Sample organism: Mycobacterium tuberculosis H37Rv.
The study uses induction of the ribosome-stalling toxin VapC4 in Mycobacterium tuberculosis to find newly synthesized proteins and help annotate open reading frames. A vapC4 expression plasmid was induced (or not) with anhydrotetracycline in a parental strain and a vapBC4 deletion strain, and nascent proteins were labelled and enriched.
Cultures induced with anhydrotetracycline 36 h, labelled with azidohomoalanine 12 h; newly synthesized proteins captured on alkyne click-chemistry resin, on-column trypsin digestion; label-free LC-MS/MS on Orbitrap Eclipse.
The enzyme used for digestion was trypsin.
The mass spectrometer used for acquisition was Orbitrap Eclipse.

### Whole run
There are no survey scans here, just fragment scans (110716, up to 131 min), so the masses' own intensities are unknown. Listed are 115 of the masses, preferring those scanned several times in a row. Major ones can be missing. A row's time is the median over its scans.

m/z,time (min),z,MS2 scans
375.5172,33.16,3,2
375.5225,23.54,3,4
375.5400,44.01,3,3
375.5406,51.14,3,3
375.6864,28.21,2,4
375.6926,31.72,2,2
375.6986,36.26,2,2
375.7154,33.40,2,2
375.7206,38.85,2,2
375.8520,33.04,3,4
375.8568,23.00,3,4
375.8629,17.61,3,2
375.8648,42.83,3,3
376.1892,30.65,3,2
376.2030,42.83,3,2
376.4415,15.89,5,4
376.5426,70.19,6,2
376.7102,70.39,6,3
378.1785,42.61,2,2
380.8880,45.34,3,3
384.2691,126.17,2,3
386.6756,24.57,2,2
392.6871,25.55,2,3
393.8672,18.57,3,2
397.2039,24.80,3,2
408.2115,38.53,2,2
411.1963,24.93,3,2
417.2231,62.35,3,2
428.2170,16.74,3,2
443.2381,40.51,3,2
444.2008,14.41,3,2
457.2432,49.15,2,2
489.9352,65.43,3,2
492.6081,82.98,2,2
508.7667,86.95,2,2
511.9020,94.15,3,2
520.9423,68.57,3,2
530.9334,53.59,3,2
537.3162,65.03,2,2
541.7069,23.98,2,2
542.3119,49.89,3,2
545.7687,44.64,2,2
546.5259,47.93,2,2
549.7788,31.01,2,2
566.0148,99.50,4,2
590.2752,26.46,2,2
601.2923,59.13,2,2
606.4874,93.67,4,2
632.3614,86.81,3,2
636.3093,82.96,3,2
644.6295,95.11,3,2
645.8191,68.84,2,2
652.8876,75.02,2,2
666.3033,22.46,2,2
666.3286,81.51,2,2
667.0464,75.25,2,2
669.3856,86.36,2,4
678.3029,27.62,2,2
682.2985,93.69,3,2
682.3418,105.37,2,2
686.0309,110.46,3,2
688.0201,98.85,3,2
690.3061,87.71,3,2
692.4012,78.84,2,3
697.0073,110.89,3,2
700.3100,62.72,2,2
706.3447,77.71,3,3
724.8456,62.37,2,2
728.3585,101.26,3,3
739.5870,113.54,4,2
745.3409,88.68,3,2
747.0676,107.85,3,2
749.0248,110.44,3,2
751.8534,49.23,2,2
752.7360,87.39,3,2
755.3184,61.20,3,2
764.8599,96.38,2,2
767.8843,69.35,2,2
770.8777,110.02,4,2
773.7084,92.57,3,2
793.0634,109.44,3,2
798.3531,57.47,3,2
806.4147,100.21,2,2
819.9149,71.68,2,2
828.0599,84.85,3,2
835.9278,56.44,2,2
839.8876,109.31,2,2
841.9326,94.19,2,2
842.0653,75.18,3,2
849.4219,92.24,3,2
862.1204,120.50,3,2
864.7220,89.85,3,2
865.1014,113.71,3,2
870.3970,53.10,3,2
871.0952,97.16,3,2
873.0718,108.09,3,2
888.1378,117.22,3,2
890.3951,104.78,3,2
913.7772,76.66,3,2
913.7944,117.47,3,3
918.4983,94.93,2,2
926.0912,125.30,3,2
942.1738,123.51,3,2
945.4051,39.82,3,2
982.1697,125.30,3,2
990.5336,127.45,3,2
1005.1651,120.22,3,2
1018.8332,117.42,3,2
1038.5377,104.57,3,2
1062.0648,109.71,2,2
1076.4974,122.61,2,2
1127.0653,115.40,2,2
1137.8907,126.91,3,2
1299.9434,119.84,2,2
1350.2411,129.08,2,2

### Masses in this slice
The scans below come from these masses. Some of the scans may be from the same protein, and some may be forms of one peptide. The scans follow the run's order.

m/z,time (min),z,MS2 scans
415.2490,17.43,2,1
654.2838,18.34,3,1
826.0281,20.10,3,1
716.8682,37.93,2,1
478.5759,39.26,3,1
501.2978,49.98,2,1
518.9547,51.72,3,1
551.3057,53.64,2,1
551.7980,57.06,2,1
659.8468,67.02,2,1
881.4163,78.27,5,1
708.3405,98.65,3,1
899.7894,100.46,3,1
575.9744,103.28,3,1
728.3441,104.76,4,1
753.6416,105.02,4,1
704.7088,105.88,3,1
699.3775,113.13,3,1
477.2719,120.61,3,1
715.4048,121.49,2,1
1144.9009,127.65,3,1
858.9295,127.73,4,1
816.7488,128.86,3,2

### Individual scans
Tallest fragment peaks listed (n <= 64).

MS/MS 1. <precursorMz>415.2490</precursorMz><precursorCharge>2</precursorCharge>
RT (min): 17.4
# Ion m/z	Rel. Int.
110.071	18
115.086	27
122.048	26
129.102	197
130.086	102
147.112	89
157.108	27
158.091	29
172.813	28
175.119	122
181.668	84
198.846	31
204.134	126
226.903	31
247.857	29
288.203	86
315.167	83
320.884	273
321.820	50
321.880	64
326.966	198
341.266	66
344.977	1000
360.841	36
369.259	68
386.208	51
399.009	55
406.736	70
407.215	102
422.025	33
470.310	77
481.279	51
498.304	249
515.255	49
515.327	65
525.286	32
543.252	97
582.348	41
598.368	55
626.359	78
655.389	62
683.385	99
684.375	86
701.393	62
Sequence: RLVEQGK
Estimated probability: 0.95
Identified fragments:
* 129.102 = y1-H2O
* 130.086 = y1-NH3
* 147.112 = y1
* 204.134 = y2
* 315.167 = y3-NH3
* 341.266 = a3
* 369.259 = b3
* 406.736 = parent-NH3 2+
* 470.310 = a4
* 481.279 = b4-NH3
* 498.304 = b4
* 598.368 = a5
* 626.359 = b5
* 655.389 = a6
* 683.385 = b6

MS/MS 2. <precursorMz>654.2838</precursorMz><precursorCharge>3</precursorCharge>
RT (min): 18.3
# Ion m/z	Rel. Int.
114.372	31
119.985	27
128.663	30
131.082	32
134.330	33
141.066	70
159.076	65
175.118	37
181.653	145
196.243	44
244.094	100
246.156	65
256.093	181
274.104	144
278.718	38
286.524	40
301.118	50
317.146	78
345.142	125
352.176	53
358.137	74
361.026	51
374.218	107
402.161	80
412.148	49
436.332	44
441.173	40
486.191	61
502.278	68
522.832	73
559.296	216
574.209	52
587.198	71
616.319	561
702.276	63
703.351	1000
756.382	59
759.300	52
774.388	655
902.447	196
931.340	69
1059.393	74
Sequence: GTDAGGDQGGDQQASGGQQAR
Estimated probability: 0.99
Identified fragments:
* 131.082 = a2
* 141.066 = b2-H2O
* 159.076 = b2
* 175.118 = y1
* 244.094 = internal DQ
* 246.156 = y2
* 256.093 = b3-H2O
* 274.104 = b3
* 301.118 = internal GDQ
* 317.146 = a4
* 345.142 = b4
* 352.176 = y7 2+
* 358.137 = internal GGDQ
* 374.218 = y3
* 402.161 = b5
* 441.173 = b6-H2O
* 502.278 = y4
* 559.296 = y5
* 574.209 = b7
* 616.319 = y6
* 702.276 = b8
* 703.351 = y7
* 756.382 = y8-H2O
* 759.300 = b9
* 774.388 = y8
* 902.447 = y9
* 931.340 = b11
* 1059.393 = b12

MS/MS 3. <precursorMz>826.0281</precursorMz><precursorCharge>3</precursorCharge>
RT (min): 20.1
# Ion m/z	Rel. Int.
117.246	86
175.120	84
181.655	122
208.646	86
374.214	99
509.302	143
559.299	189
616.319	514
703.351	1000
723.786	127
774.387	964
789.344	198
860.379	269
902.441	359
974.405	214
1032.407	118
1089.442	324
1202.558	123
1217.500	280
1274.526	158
Relative to scan 2, this peptide measures about 515.23 Da heavier. The peaks in common include scan 2's y1, y3, y5, y6, y7, y8 and y9. Moved by the same mass: scan 2's b3 to 789.344 (b7 here), b4 to 860.379 (b8 here), b7 to 1089.442 (b11 here), b8 to 1217.500 (b12 here), b9 to 1274.526 (b13 here).
Sequence: TEERGTDAGGDQGGDQQASGGQQAR
Estimated probability: 0.99
Identified fragments:
* 175.120 = y1
* 374.214 = y3
* 559.299 = y5
* 616.319 = y6
* 703.351 = y7
* 723.786 = b15 2+
* 774.387 = y8
* 789.344 = b7
* 860.379 = b8
* 902.441 = y9
* 974.405 = b10
* 1089.442 = b11
* 1202.558 = y12
* 1217.500 = b12
* 1274.526 = b13

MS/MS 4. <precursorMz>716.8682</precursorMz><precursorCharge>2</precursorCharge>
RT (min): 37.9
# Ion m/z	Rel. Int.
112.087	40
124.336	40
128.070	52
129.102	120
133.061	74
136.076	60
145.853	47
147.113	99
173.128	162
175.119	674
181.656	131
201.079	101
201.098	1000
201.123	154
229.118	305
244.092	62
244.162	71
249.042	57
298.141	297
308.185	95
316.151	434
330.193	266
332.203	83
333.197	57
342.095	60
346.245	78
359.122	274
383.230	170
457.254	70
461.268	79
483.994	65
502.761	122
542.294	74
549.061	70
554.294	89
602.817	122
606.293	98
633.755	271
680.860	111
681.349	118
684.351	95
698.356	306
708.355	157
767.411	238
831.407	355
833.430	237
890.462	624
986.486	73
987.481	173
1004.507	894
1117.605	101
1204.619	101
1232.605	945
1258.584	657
Sequence: LDSINGGSVEDAKK
Estimated probability: 0.99
Identified fragments:
* 129.102 = y1-H2O
* 147.113 = y1
* 201.123 = a2
* 229.118 = b2
* 298.141 = b3-H2O
* 316.151 = b3
* 346.245 = y3
* 461.268 = y4
* 502.761 = y10 2+
* 602.817 = y12 2+
* 708.355 = parent-NH3 2+
* 833.430 = y8
* 890.462 = y9
* 986.486 = y10-H2O
* 987.481 = y10-NH3
* 1004.507 = y10
* 1117.605 = y11
* 1204.619 = y12

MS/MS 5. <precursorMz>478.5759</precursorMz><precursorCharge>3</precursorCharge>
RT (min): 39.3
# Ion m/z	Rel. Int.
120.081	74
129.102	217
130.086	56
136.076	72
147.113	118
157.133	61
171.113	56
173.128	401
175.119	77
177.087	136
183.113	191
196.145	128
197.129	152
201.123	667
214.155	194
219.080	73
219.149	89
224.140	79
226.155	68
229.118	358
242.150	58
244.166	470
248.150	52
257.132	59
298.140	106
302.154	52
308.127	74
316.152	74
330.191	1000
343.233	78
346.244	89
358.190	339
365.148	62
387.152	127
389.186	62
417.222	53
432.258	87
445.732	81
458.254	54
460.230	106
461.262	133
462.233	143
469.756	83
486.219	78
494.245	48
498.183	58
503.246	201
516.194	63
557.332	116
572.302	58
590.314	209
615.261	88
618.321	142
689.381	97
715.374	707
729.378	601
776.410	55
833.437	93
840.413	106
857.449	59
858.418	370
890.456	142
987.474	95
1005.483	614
Against scan 4, this peptide measures about 0.98 Da heavier. Recurring here: that scan's b2, b3, y1, y3, y8 and y9. Shifted by that mass, divided by the ion's charge: scan 4's y10 to 1005.483, y10 2+ to 503.246.
Sequence: LDSIN[Deamidated]GGSVEDAKK
Estimated probability: 0.99
Identified fragments:
* 129.102 = y1-H2O
* 130.086 = y1-NH3
* 147.113 = y1
* 201.123 = a2
* 229.118 = b2
* 298.140 = b3-H2O
* 316.152 = b3
* 346.244 = y3
* 417.222 = y8 2+
* 445.732 = y9 2+
* 494.245 = y10-H2O 2+
* 503.246 = y10 2+
* 572.302 = y5-H2O
* 590.314 = y5
* 689.381 = y6
* 776.410 = y7
* 833.437 = y8
* 890.456 = y9
* 987.474 = y10-H2O
* 1005.483 = y10

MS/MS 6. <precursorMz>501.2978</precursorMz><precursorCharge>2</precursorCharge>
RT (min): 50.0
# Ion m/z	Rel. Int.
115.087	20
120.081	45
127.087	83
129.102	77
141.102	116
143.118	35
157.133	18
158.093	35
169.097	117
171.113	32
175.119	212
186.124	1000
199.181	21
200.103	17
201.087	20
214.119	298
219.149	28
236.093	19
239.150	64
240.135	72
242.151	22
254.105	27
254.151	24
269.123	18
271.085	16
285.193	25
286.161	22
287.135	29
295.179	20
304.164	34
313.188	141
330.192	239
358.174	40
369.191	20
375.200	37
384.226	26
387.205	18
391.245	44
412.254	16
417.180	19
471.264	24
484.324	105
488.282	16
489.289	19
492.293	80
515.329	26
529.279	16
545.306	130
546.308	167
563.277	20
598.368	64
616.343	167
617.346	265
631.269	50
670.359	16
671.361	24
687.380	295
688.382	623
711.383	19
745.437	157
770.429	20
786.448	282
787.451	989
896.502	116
Sequence: QKFNPLVR
Estimated probability: 0.90
Identified fragments:
* 120.081 = F immonium
* 158.093 = y1-NH3
* 175.119 = y1
* 239.150 = b2-H2O
* 240.135 = b2-NH3
* 387.205 = b3-NH3
* 484.324 = y4
* 492.293 = parent-H2O 2+
* 598.368 = y5
* 711.383 = b6-NH3
* 745.437 = y6
Likely also present: NVVAAGLAER, charge 2, m/z 500.28; its peaks: b2 214.119, y2 304.164, b3 313.188, y3 375.200, b4 384.226, y4 488.282, y5 545.306, y6 616.343, y7 687.380, y8 786.448

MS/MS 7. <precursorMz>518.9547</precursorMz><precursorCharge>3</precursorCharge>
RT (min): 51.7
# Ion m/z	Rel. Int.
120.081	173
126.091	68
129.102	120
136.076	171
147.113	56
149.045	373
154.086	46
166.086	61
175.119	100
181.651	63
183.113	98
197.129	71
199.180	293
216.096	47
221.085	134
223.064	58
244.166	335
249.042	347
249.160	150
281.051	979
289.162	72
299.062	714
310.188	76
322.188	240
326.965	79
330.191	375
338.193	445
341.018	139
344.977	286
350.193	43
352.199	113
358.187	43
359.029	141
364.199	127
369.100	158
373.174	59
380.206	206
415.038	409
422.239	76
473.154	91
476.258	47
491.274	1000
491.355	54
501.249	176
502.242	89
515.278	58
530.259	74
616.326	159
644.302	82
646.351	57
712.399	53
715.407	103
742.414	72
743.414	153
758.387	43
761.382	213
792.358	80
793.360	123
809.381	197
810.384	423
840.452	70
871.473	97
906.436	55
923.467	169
Sequence: VKGEGLGAQVTGVDPK
Estimated probability: 0.90
Identified fragments:
* 129.102 = y1-H2O
* 147.113 = y1
* 244.166 = y2
* 422.239 = y8 2+
* 515.278 = y5
* 616.326 = y6
* 712.399 = b8
* 715.407 = y7
* 840.452 = b9

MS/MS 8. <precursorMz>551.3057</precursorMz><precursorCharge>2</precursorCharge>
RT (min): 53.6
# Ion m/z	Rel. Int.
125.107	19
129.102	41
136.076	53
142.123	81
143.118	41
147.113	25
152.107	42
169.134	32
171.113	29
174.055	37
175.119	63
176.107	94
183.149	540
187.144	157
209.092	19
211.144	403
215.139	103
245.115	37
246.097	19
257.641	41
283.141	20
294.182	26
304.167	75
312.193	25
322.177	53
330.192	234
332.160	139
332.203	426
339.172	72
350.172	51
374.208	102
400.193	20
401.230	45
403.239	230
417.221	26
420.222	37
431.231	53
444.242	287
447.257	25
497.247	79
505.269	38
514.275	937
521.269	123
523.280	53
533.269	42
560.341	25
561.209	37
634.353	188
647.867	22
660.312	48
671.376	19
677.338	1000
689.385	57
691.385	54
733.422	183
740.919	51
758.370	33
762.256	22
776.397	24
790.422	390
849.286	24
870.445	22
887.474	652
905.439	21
Sequence: LTPLYPNQR
Estimated probability: 0.99
Identified fragments:
* 136.076 = Y immonium
* 175.119 = y1
* 183.149 = internal PL-CO
* 187.144 = a2
* 211.144 = internal PL
* 215.139 = b2
* 257.641 = y4 2+
* 294.182 = b3-H2O
* 312.193 = b3
* 339.172 = y5 2+
* 374.208 = internal PLY
* 400.193 = y3-NH3
* 417.221 = y3
* 444.242 = y7 2+
* 497.247 = y4-NH3
* 514.275 = y4
* 660.312 = y5-NH3
* 677.338 = y5
* 790.422 = y6
* 870.445 = y7-NH3
* 887.474 = y7

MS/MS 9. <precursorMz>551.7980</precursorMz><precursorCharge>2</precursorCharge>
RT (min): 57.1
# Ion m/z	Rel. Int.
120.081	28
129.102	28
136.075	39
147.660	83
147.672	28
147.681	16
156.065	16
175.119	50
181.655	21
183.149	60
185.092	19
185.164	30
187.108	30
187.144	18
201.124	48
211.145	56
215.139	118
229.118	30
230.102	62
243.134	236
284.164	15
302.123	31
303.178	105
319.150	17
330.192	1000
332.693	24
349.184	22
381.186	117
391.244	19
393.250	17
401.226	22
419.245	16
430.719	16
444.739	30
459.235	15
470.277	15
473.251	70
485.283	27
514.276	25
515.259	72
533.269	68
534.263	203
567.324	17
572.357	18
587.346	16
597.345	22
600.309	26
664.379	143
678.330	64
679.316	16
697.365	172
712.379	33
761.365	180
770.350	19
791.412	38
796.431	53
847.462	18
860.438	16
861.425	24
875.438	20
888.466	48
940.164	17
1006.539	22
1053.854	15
Relative to scan 8, the neutral mass is about 0.98 Da heavier. The peaks in common include that scan's b2 and y1. Moved by the same mass, divided by the ion's charge: scan 8's y4 to 515.259, y5 to 678.330, y6 to 791.412, y7 to 888.466, y7 2+ to 444.739.
Sequence: LTPLYPN[Deamidated]QR
Estimated probability: 0.85
Identified fragments:
* 136.075 = Y immonium
* 175.119 = y1
* 187.144 = a2
* 215.139 = b2
* 303.178 = y2
* 444.739 = y7 2+
* 515.259 = y4
* 678.330 = y5
* 791.412 = y6
* 888.466 = y7

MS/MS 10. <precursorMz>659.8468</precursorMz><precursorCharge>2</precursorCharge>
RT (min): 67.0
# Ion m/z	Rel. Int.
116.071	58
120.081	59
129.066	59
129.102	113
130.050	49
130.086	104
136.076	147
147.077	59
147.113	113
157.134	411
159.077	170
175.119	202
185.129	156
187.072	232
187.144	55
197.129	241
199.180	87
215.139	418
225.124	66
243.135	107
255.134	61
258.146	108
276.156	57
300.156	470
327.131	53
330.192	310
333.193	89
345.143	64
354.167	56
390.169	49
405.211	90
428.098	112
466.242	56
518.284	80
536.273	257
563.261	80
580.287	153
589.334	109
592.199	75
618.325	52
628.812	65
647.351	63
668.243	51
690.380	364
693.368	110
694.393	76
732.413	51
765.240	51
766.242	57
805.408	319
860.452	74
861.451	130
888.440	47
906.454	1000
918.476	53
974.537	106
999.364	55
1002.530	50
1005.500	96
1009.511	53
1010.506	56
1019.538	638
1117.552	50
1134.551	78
Sequence: DAIITDTAITER
Estimated probability: 0.99
Identified fragments:
* 157.134 = internal AI-CO
* 159.077 = a2
* 175.119 = y1
* 185.129 = internal AI
* 187.072 = b2
* 187.144 = internal IT-CO
* 197.129 = internal IT-H2O
* 215.139 = internal IT
* 300.156 = b3
* 405.211 = y3
* 589.334 = y5
* 690.380 = y6
* 805.408 = y7
* 888.440 = y8-H2O
* 906.454 = y8
* 1019.538 = y9

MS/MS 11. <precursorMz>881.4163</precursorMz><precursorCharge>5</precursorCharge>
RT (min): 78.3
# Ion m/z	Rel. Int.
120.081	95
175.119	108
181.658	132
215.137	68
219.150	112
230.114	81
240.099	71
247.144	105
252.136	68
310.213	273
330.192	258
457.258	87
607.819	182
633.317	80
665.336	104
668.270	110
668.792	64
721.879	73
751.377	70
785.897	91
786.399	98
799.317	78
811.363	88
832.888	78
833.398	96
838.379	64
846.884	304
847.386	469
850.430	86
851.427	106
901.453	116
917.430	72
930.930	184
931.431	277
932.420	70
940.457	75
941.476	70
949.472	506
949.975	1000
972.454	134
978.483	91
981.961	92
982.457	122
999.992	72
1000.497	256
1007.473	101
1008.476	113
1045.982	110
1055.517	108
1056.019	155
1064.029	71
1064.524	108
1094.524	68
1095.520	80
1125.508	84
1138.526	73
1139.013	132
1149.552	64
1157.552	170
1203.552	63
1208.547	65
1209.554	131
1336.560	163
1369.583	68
Sequence: SAQEHDKGDRPPSSEAPATQGEQTPTEQ[Deamidated]IDSQSQQVRPER
Estimated probability: 0.35
Identified fragments:
* 175.119 = y1
* 457.258 = internal KGDR
* 607.819 = y10 2+
* 665.336 = y11 2+
* 668.270 = b6
* 721.879 = y12 2+
* 786.399 = y13 2+
* 811.363 = b15 2+
* 838.379 = b16-NH3 2+
* 846.884 = b16 2+
* 847.386 = b16 2+ iso1
* 901.453 = y15 2+
* 930.930 = b18 2+
* 931.431 = b18 2+ iso1
* 941.476 = y16-NH3 2+
* 949.975 = y16 2+
* 972.454 = b19-H2O 2+
* 1000.497 = y17 2+
* 1055.517 = y18-H2O 2+
* 1056.019 = y18-NH3 2+
* 1064.524 = y18 2+
* 1138.526 = b22 2+
* 1157.552 = y20 2+
* 1203.552 = b11-H2O

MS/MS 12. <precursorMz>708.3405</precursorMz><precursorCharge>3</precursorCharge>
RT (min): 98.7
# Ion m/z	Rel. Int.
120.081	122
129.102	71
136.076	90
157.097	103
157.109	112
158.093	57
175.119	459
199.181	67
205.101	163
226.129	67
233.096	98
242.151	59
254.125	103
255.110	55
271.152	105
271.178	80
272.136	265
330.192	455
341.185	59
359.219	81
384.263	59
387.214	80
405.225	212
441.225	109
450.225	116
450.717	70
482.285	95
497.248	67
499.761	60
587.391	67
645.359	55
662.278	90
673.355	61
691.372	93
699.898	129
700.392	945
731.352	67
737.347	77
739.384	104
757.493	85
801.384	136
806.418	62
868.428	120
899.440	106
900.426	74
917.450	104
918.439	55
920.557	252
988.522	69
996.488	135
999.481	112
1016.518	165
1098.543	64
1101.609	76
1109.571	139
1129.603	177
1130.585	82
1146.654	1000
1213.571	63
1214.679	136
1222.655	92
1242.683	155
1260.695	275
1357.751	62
Sequence: TSGYLPGPHDVYVSMNMVR
Estimated probability: 0.90
Identified fragments:
* 136.076 = Y immonium
* 157.109 = y1-H2O
* 158.093 = y1-NH3
* 175.119 = y1
* 405.225 = y3
* 737.347 = y6
* 801.384 = y14 2+
* 999.481 = y8
* 1098.543 = y9
* 1213.571 = y10

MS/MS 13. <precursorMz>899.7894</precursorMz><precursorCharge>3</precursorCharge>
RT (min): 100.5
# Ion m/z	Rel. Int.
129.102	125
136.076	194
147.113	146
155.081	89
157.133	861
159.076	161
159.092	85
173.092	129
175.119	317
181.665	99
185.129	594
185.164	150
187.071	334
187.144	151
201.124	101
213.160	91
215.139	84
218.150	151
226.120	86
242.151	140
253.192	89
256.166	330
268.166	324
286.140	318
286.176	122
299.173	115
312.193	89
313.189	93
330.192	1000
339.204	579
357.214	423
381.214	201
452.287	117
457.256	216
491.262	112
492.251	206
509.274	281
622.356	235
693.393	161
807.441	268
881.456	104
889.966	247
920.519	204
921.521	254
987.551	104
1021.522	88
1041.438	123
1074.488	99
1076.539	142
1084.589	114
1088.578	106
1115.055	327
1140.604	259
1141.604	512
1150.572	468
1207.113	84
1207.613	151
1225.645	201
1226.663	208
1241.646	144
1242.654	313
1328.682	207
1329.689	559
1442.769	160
Sequence: GEVIASTFDRPPSDHTSVAELAIER
Estimated probability: 0.90
Identified fragments:
* 159.076 = a2
* 175.119 = y1
* 187.071 = b2
* 286.140 = b3
* 381.214 = b4-H2O
* 987.551 = y9
* 1076.539 = b10
* 1225.645 = y11
Likely also present: AIATLSTGYLNALQYAK, charge 2, m/z 899.49; its peaks: y1 147.113, b2 185.129, y2 218.150, b3 256.166, b4 357.214, y4 509.274, y5 622.356, y6 693.393, y7 807.441, y8 920.519, y10 1140.604, y11 1241.646, y12 1328.682

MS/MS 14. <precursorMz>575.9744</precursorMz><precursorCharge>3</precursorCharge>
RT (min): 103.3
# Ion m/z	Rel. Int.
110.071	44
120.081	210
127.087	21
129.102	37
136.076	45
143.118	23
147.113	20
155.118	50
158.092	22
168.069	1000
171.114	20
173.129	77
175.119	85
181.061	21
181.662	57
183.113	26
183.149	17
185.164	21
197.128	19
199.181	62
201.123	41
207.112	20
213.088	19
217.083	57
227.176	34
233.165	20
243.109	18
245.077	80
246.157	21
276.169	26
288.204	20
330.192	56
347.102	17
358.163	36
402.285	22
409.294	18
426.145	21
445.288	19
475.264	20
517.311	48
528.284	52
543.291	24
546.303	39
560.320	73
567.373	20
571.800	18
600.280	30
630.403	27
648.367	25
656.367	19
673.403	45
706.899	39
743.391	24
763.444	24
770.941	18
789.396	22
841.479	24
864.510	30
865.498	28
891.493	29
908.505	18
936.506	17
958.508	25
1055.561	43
Sequence: DELLLSPDEFAIVHK
Estimated probability: 0.90
Identified fragments:
* 110.071 = H immonium
* 120.081 = F immonium
* 129.102 = y1-H2O
* 147.113 = y1
* 217.083 = a2
* 245.077 = b2
* 358.163 = b3
* 528.284 = y9 2+
* 567.373 = y5
* 571.800 = y10 2+
* 958.508 = y8
* 1055.561 = y9

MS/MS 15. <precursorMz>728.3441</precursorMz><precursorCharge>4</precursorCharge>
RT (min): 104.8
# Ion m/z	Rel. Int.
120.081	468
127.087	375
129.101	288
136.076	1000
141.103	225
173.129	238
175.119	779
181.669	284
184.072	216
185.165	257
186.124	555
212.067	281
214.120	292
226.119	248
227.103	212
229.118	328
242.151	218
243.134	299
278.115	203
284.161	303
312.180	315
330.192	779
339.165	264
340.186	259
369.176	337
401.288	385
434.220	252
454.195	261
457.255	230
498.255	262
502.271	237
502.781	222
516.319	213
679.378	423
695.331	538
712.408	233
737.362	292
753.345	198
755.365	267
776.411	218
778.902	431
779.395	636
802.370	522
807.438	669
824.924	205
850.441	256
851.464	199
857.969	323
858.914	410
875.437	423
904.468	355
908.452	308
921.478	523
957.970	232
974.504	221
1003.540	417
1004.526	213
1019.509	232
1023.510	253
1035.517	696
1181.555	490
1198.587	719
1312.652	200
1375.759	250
Sequence: NNPEC[Carbamidomethyl]HLMVVLVDERPEEVTDMQR
Estimated probability: 0.90
Identified fragments:
* 175.119 = y1
* 212.067 = b2-NH3
* 434.220 = y3
* 695.331 = y11 2+
* 802.370 = y13 2+
* 858.914 = y14 2+
* 908.452 = y15 2+
* 957.970 = y16 2+
* 1023.510 = y17 2+
* 1181.555 = b20 2+

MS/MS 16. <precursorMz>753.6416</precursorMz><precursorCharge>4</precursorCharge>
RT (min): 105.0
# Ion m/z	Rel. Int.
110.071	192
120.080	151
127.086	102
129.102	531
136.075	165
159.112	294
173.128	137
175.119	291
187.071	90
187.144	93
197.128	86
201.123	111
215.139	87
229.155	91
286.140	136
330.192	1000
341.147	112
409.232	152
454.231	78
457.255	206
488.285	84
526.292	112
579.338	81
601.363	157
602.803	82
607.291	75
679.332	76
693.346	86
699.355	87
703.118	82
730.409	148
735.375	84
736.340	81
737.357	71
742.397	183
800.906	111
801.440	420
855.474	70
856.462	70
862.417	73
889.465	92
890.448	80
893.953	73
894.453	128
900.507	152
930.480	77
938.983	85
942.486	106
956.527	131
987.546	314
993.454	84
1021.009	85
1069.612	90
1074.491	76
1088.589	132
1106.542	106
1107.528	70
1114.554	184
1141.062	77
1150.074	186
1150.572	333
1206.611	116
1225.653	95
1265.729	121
Compared with scan 13, the neutral mass is about 314.19 Da heavier. The peaks in common include scan 13's y1, y9 and y11.
Sequence: SVKGEVIASTFDRPPSDHTSVAELAIER
Estimated probability: 0.99
Identified fragments:
* 110.071 = H immonium
* 120.080 = F immonium
* 159.112 = a2
* 175.119 = y1
* 286.140 = internal GEV
* 488.285 = y4
* 601.363 = y5
* 730.409 = y6
* 801.440 = y7
* 889.465 = y16 2+
* 893.953 = b17 2+
* 894.453 = b17 2+ iso1
* 900.507 = y8
* 942.486 = y26 3+
* 987.546 = y9
* 1088.589 = y10
* 1114.554 = y20 2+
* 1141.062 = y21-H2O 2+
* 1150.074 = y21 2+
* 1150.572 = y21 2+ iso1
* 1206.611 = y22 2+
* 1225.653 = y11
Likely also present: YTGAAQAAGAMPVLTLYGIPHR, charge 3, m/z 753.39; its peaks: y3 409.232, y5 579.338, y6 742.397, y8 956.527, y9 1069.612, y11 1265.729

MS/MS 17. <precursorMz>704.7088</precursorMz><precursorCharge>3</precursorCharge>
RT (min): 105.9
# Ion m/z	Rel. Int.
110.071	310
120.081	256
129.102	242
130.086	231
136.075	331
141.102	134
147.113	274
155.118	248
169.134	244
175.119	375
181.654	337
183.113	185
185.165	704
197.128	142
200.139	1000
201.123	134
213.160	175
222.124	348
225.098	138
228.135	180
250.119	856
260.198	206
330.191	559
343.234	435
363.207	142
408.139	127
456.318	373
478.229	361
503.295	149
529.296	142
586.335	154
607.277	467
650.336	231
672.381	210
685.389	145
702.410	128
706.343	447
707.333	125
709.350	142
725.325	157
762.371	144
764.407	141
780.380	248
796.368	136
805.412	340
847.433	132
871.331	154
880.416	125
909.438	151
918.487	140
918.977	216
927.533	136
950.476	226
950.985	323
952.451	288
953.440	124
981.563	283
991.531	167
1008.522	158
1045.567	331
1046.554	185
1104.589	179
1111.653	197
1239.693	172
Sequence: VLSGLDSHQAIDLLM[Oxidation]SQLR
Estimated probability: 0.90
Identified fragments:
* 110.071 = H immonium
* 175.119 = y1
* 185.165 = a2
* 213.160 = b2
* 503.295 = y4
* 586.335 = y5-CH4SO
* 650.336 = y5
* 764.407 = y13 2+
* 805.412 = b15 2+
* 918.487 = y17-CH4SO 2+
* 927.533 = y8-CH4SO
* 950.476 = y17 2+
* 950.985 = y17 2+ iso1
* 991.531 = y8
* 1008.522 = b10
* 1104.589 = y9
* 1111.653 = y10-CH4SO

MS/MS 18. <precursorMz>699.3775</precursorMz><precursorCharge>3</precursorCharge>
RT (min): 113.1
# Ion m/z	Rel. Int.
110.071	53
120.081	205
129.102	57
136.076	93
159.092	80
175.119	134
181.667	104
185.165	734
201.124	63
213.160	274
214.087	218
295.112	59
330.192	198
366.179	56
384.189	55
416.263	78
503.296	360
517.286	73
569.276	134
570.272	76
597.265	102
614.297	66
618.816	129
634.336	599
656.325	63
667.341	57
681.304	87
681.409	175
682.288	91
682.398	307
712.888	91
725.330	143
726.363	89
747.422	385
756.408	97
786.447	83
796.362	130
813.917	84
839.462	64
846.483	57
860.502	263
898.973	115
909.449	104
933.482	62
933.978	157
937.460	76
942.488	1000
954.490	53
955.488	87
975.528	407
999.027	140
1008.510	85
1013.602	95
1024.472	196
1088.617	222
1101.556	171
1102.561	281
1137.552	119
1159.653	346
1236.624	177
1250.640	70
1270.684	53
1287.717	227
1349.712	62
Relative to scan 17, the neutral mass is about 15.99 Da lighter. Recurring here: scan 17's b2, b10, y1 and y4. Shifted by that mass, divided by the ion's charge: that scan's y5 to 634.336, y8 to 975.528, y9 to 1088.617, y13 2+ to 756.408, y17 2+ to 942.488.
Sequence: VLSGLDSHQAIDLLMSQLR
Estimated probability: 0.99
Identified fragments:
* 110.071 = H immonium
* 175.119 = y1
* 185.165 = a2
* 201.124 = internal LS
* 213.160 = b2
* 416.263 = y3
* 503.296 = y4
* 618.816 = b12 2+
* 634.336 = y5
* 712.888 = y12 2+
* 747.422 = y6
* 756.408 = y13 2+
* 813.917 = y14 2+
* 860.502 = y7
* 898.973 = y16 2+
* 933.482 = y17-H2O 2+
* 933.978 = y17-NH3 2+
* 942.488 = y17 2+
* 975.528 = y8
* 999.027 = y18 2+
* 1008.510 = b10
* 1088.617 = y9
* 1159.653 = y10
* 1236.624 = b12
* 1270.684 = y11-NH3
* 1287.717 = y11
* 1349.712 = b13

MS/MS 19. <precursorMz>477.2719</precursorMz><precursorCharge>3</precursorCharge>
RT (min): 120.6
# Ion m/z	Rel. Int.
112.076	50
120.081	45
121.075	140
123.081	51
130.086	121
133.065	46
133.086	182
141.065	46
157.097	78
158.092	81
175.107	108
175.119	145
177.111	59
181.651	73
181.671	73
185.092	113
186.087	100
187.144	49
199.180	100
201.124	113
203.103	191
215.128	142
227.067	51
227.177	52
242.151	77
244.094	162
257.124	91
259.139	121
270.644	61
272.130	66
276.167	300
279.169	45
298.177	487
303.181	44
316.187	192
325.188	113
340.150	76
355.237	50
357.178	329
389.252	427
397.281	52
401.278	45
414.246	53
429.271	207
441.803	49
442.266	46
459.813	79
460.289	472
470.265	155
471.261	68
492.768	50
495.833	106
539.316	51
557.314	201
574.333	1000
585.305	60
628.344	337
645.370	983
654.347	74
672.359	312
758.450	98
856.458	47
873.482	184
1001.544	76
Sequence: TTILQDIANAITR
Estimated probability: 0.99
Identified fragments:
* 158.092 = y1-NH3
* 175.107 = a2
* 175.119 = y1
* 185.092 = b2-H2O
* 186.087 = internal AN
* 199.180 = internal IL-CO
* 203.103 = b2
* 227.177 = internal IL
* 242.151 = internal LQ
* 244.094 = internal QD
* 257.124 = internal ANA
* 259.139 = y2-NH3
* 276.167 = y2
* 298.177 = b3-H2O
* 316.187 = b3
* 355.237 = internal ILQ
* 357.178 = internal LQD
* 389.252 = y3
* 401.278 = a4
* 429.271 = b4
* 460.289 = y4
* 470.265 = internal ILQD
* 539.316 = b5-H2O
* 574.333 = y5
* 628.344 = y6-NH3
* 645.370 = y6
* 654.347 = b6-H2O
* 672.359 = b6
* 758.450 = y7
* 856.458 = y8-NH3
* 873.482 = y8
* 1001.544 = y9

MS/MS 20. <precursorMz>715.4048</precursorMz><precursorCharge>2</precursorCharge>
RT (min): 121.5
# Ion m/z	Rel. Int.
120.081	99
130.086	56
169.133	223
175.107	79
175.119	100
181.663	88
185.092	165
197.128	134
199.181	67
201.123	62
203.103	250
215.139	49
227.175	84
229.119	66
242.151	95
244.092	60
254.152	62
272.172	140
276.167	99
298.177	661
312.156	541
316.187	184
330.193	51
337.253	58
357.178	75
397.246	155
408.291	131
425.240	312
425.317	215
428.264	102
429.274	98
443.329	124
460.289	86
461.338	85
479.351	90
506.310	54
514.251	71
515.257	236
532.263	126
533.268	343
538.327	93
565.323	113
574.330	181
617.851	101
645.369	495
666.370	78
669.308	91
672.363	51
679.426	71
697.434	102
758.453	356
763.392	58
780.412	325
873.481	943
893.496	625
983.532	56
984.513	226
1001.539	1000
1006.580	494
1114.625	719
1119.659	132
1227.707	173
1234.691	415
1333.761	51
Same neutral mass as scan 19, at another charge. The peaks in common include scan 19's y1, y2, y4, y5, y6, y7, y8 and y9.
Sequence: TTILQDIANAITR
Estimated probability: 0.99
Identified fragments:
* 175.107 = a2
* 175.119 = y1
* 185.092 = b2-H2O
* 197.128 = internal TI-H2O
* 199.181 = internal IL-CO
* 201.123 = internal DI-CO
* 203.103 = b2
* 215.139 = internal TI
* 227.175 = internal IL
* 229.119 = internal DI
* 242.151 = internal LQ
* 244.092 = internal QD
* 276.167 = y2
* 298.177 = b3-H2O
* 316.187 = b3
* 357.178 = internal LQD
* 429.274 = b4
* 460.289 = y4
* 574.330 = y5
* 645.369 = y6
* 672.363 = b6
* 758.453 = y7
* 873.481 = y8
* 983.532 = y9-H2O
* 984.513 = y9-NH3
* 1001.539 = y9
* 1114.625 = y10
* 1227.707 = y11

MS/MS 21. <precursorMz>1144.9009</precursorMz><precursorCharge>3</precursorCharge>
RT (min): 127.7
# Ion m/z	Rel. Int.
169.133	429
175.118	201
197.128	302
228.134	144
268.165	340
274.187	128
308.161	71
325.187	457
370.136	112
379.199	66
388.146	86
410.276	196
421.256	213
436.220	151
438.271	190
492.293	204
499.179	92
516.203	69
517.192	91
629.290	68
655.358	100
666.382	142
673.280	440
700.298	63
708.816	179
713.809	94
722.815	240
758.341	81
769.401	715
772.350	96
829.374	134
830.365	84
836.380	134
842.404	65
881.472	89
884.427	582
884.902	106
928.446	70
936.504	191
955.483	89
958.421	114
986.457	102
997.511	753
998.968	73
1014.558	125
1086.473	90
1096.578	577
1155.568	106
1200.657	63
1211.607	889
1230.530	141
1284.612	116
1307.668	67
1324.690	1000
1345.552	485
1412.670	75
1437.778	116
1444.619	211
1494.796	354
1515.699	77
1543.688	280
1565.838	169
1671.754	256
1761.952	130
Sequence: SGDGAEAELREDDVVQPVAGILDVLDNYAFVR
Estimated probability: 0.99
Identified fragments:
* 169.133 = internal PV-CO
* 175.118 = y1
* 197.128 = internal PV
* 228.134 = internal VQ
* 268.165 = internal PVA
* 274.187 = y2
* 325.187 = internal VQP
* 370.136 = b5-H2O
* 388.146 = b5
* 421.256 = y3
* 438.271 = internal PVAGI
* 492.293 = y4
* 499.179 = b6-H2O
* 516.203 = internal REDD
* 517.192 = b6
* 655.358 = y5
* 673.280 = b13 2+
* 713.809 = b14-H2O 2+
* 722.815 = b14 2+
* 769.401 = y6
* 772.350 = b15 2+
* 836.380 = b16 2+
* 881.472 = y16 2+
* 884.427 = y7
* 884.902 = b17 2+
* 936.504 = y17-H2O 2+
* 986.457 = b10
* 997.511 = y8
* 1096.578 = y9
* 1211.607 = y10
* 1230.530 = b12
* 1307.668 = y11-NH3
* 1324.690 = y11
* 1345.552 = b13
* 1437.778 = y12
* 1444.619 = b14
* 1494.796 = y13
* 1515.699 = a15
* 1543.688 = b15
* 1565.838 = y14
* 1671.754 = b16
* 1761.952 = y16

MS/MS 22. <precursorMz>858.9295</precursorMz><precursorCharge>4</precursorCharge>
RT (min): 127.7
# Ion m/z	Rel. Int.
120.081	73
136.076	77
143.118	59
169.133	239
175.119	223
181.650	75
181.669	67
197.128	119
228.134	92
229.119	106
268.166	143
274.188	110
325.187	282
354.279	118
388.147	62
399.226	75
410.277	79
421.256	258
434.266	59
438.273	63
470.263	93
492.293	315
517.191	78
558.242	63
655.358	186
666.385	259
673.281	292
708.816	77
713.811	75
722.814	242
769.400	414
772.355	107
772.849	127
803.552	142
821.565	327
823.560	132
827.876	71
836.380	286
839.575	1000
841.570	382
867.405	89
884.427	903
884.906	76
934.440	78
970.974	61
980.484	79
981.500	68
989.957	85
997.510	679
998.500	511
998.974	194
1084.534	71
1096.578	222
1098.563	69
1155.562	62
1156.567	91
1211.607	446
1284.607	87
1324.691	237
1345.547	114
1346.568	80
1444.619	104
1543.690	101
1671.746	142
Same neutral mass as scan 21, in a different charge state and at about the same time. Shared peaks include scan 21's y4, y5, y6, y7, y8, y9, y10 and y11.
Sequence: SGDGAEAELREDDVVQPVAGILDVLDNYAFVR
Estimated probability: 0.99
Identified fragments:
* 120.081 = F immonium
* 136.076 = Y immonium
* 169.133 = internal PV-CO
* 175.119 = y1
* 197.128 = internal PV
* 228.134 = internal VQ
* 229.119 = internal LD
* 268.166 = internal PVA
* 274.188 = y2
* 325.187 = internal VQP
* 388.147 = b5
* 399.226 = internal GILD
* 421.256 = y3
* 438.273 = internal PVAGI
* 492.293 = y4
* 517.191 = b6
* 655.358 = y5
* 673.281 = b13 2+
* 713.811 = b14-H2O 2+
* 722.814 = b14 2+
* 769.400 = y6
* 772.355 = b15 2+
* 836.380 = b16 2+
* 867.405 = y7-NH3
* 884.427 = y7
* 884.906 = b17 2+
* 934.440 = b18 2+
* 980.484 = y8-NH3
* 989.957 = b20-NH3 2+
* 997.510 = y8
* 1096.578 = y9
* 1211.607 = y10
* 1324.691 = y11
* 1345.547 = b13
* 1444.619 = b14
* 1543.690 = b15
* 1671.746 = b16

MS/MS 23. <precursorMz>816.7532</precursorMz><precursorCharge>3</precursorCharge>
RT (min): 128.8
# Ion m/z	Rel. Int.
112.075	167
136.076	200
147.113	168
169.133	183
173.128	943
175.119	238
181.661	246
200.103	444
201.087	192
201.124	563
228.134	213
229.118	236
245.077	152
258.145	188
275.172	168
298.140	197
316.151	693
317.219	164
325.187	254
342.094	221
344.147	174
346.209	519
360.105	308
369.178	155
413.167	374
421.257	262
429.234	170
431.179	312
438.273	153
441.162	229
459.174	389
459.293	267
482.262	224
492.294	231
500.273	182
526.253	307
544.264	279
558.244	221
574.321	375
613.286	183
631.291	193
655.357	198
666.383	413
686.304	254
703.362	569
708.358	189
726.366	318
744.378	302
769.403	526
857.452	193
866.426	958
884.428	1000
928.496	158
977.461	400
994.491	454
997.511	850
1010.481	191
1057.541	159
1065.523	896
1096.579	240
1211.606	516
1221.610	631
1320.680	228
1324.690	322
Sequence: EDDVVQPVAGILDVLDNYAFVR via the M+1 peak
Estimated probability: 0.99
Identified fragments:
* 136.076 = Y immonium
* 175.119 = y1
* 228.134 = internal VAG
* 245.077 = b2
* 325.187 = internal VQP
* 342.094 = b3-H2O
* 360.105 = b3
* 421.257 = y3
* 431.179 = a4
* 438.273 = internal PVAGI
* 441.162 = b4-H2O
* 459.174 = b4
* 492.294 = y4
* 558.244 = b5
* 655.357 = y5
* 686.304 = b6
* 769.403 = y6
* 866.426 = y7-H2O
* 884.428 = y7
* 997.511 = y8
* 1010.481 = b10
* 1096.579 = y9
* 1211.606 = y10
* 1324.690 = y11

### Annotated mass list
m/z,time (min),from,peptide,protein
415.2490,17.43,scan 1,RLVEQGK,rho
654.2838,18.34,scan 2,GTDAGGDQGGDQQASGGQQAR,rho
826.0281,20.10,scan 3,TEERGTDAGGDQGGDQQASGGQQAR,rho
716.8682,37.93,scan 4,LDSINGGSVEDAKK,rho
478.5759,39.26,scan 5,LDSIN[Deamidated]GGSVEDAKK,rho
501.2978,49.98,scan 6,QKFNPLVR,rho
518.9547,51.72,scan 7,VKGEGLGAQVTGVDPK,Rv0097
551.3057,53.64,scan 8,LTPLYPNQR,rho
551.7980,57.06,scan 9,LTPLYPN[Deamidated]QR,rho
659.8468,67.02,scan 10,DAIITDTAITER,Rv0474
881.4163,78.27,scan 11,SAQEHDKGDRPPSSEAPATQGEQTPTEQ[Deamidated]IDSQSQQVRPER (only a guess),"rho, if the peptide is right"
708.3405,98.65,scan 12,TSGYLPGPHDVYVSMNMVR,rho
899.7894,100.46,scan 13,GEVIASTFDRPPSDHTSVAELAIER,rho
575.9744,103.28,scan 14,DELLLSPDEFAIVHK,rho
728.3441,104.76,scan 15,NNPEC[Carbamidomethyl]HLMVVLVDERPEEVTDMQR,rho
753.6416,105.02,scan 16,SVKGEVIASTFDRPPSDHTSVAELAIER,rho
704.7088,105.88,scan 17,VLSGLDSHQAIDLLM[Oxidation]SQLR,rho
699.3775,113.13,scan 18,VLSGLDSHQAIDLLMSQLR,rho
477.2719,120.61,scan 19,TTILQDIANAITR,rho
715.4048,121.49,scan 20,TTILQDIANAITR,rho
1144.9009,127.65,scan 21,SGDGAEAELREDDVVQPVAGILDVLDNYAFVR,rho
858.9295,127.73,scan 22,SGDGAEAELREDDVVQPVAGILDVLDNYAFVR,rho
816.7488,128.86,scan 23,EDDVVQPVAGILDVLDNYAFVR via the M+1 peak,rho

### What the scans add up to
- Scans 1, 2, 3, 4, 5, 6, 8, 9, 12, 13, 14, 15, 16, 17, 18, 19, 20, 21, 22 and 23: 15 peptides of Transcription termination factor Rho (rho, P9WHF3). These scans cover residues 159-183, 209-259, 286-307, 314-322, 360-424, 427-433, 543-557 and 561-579 of its 602 residues. Scan 11 may belong here too.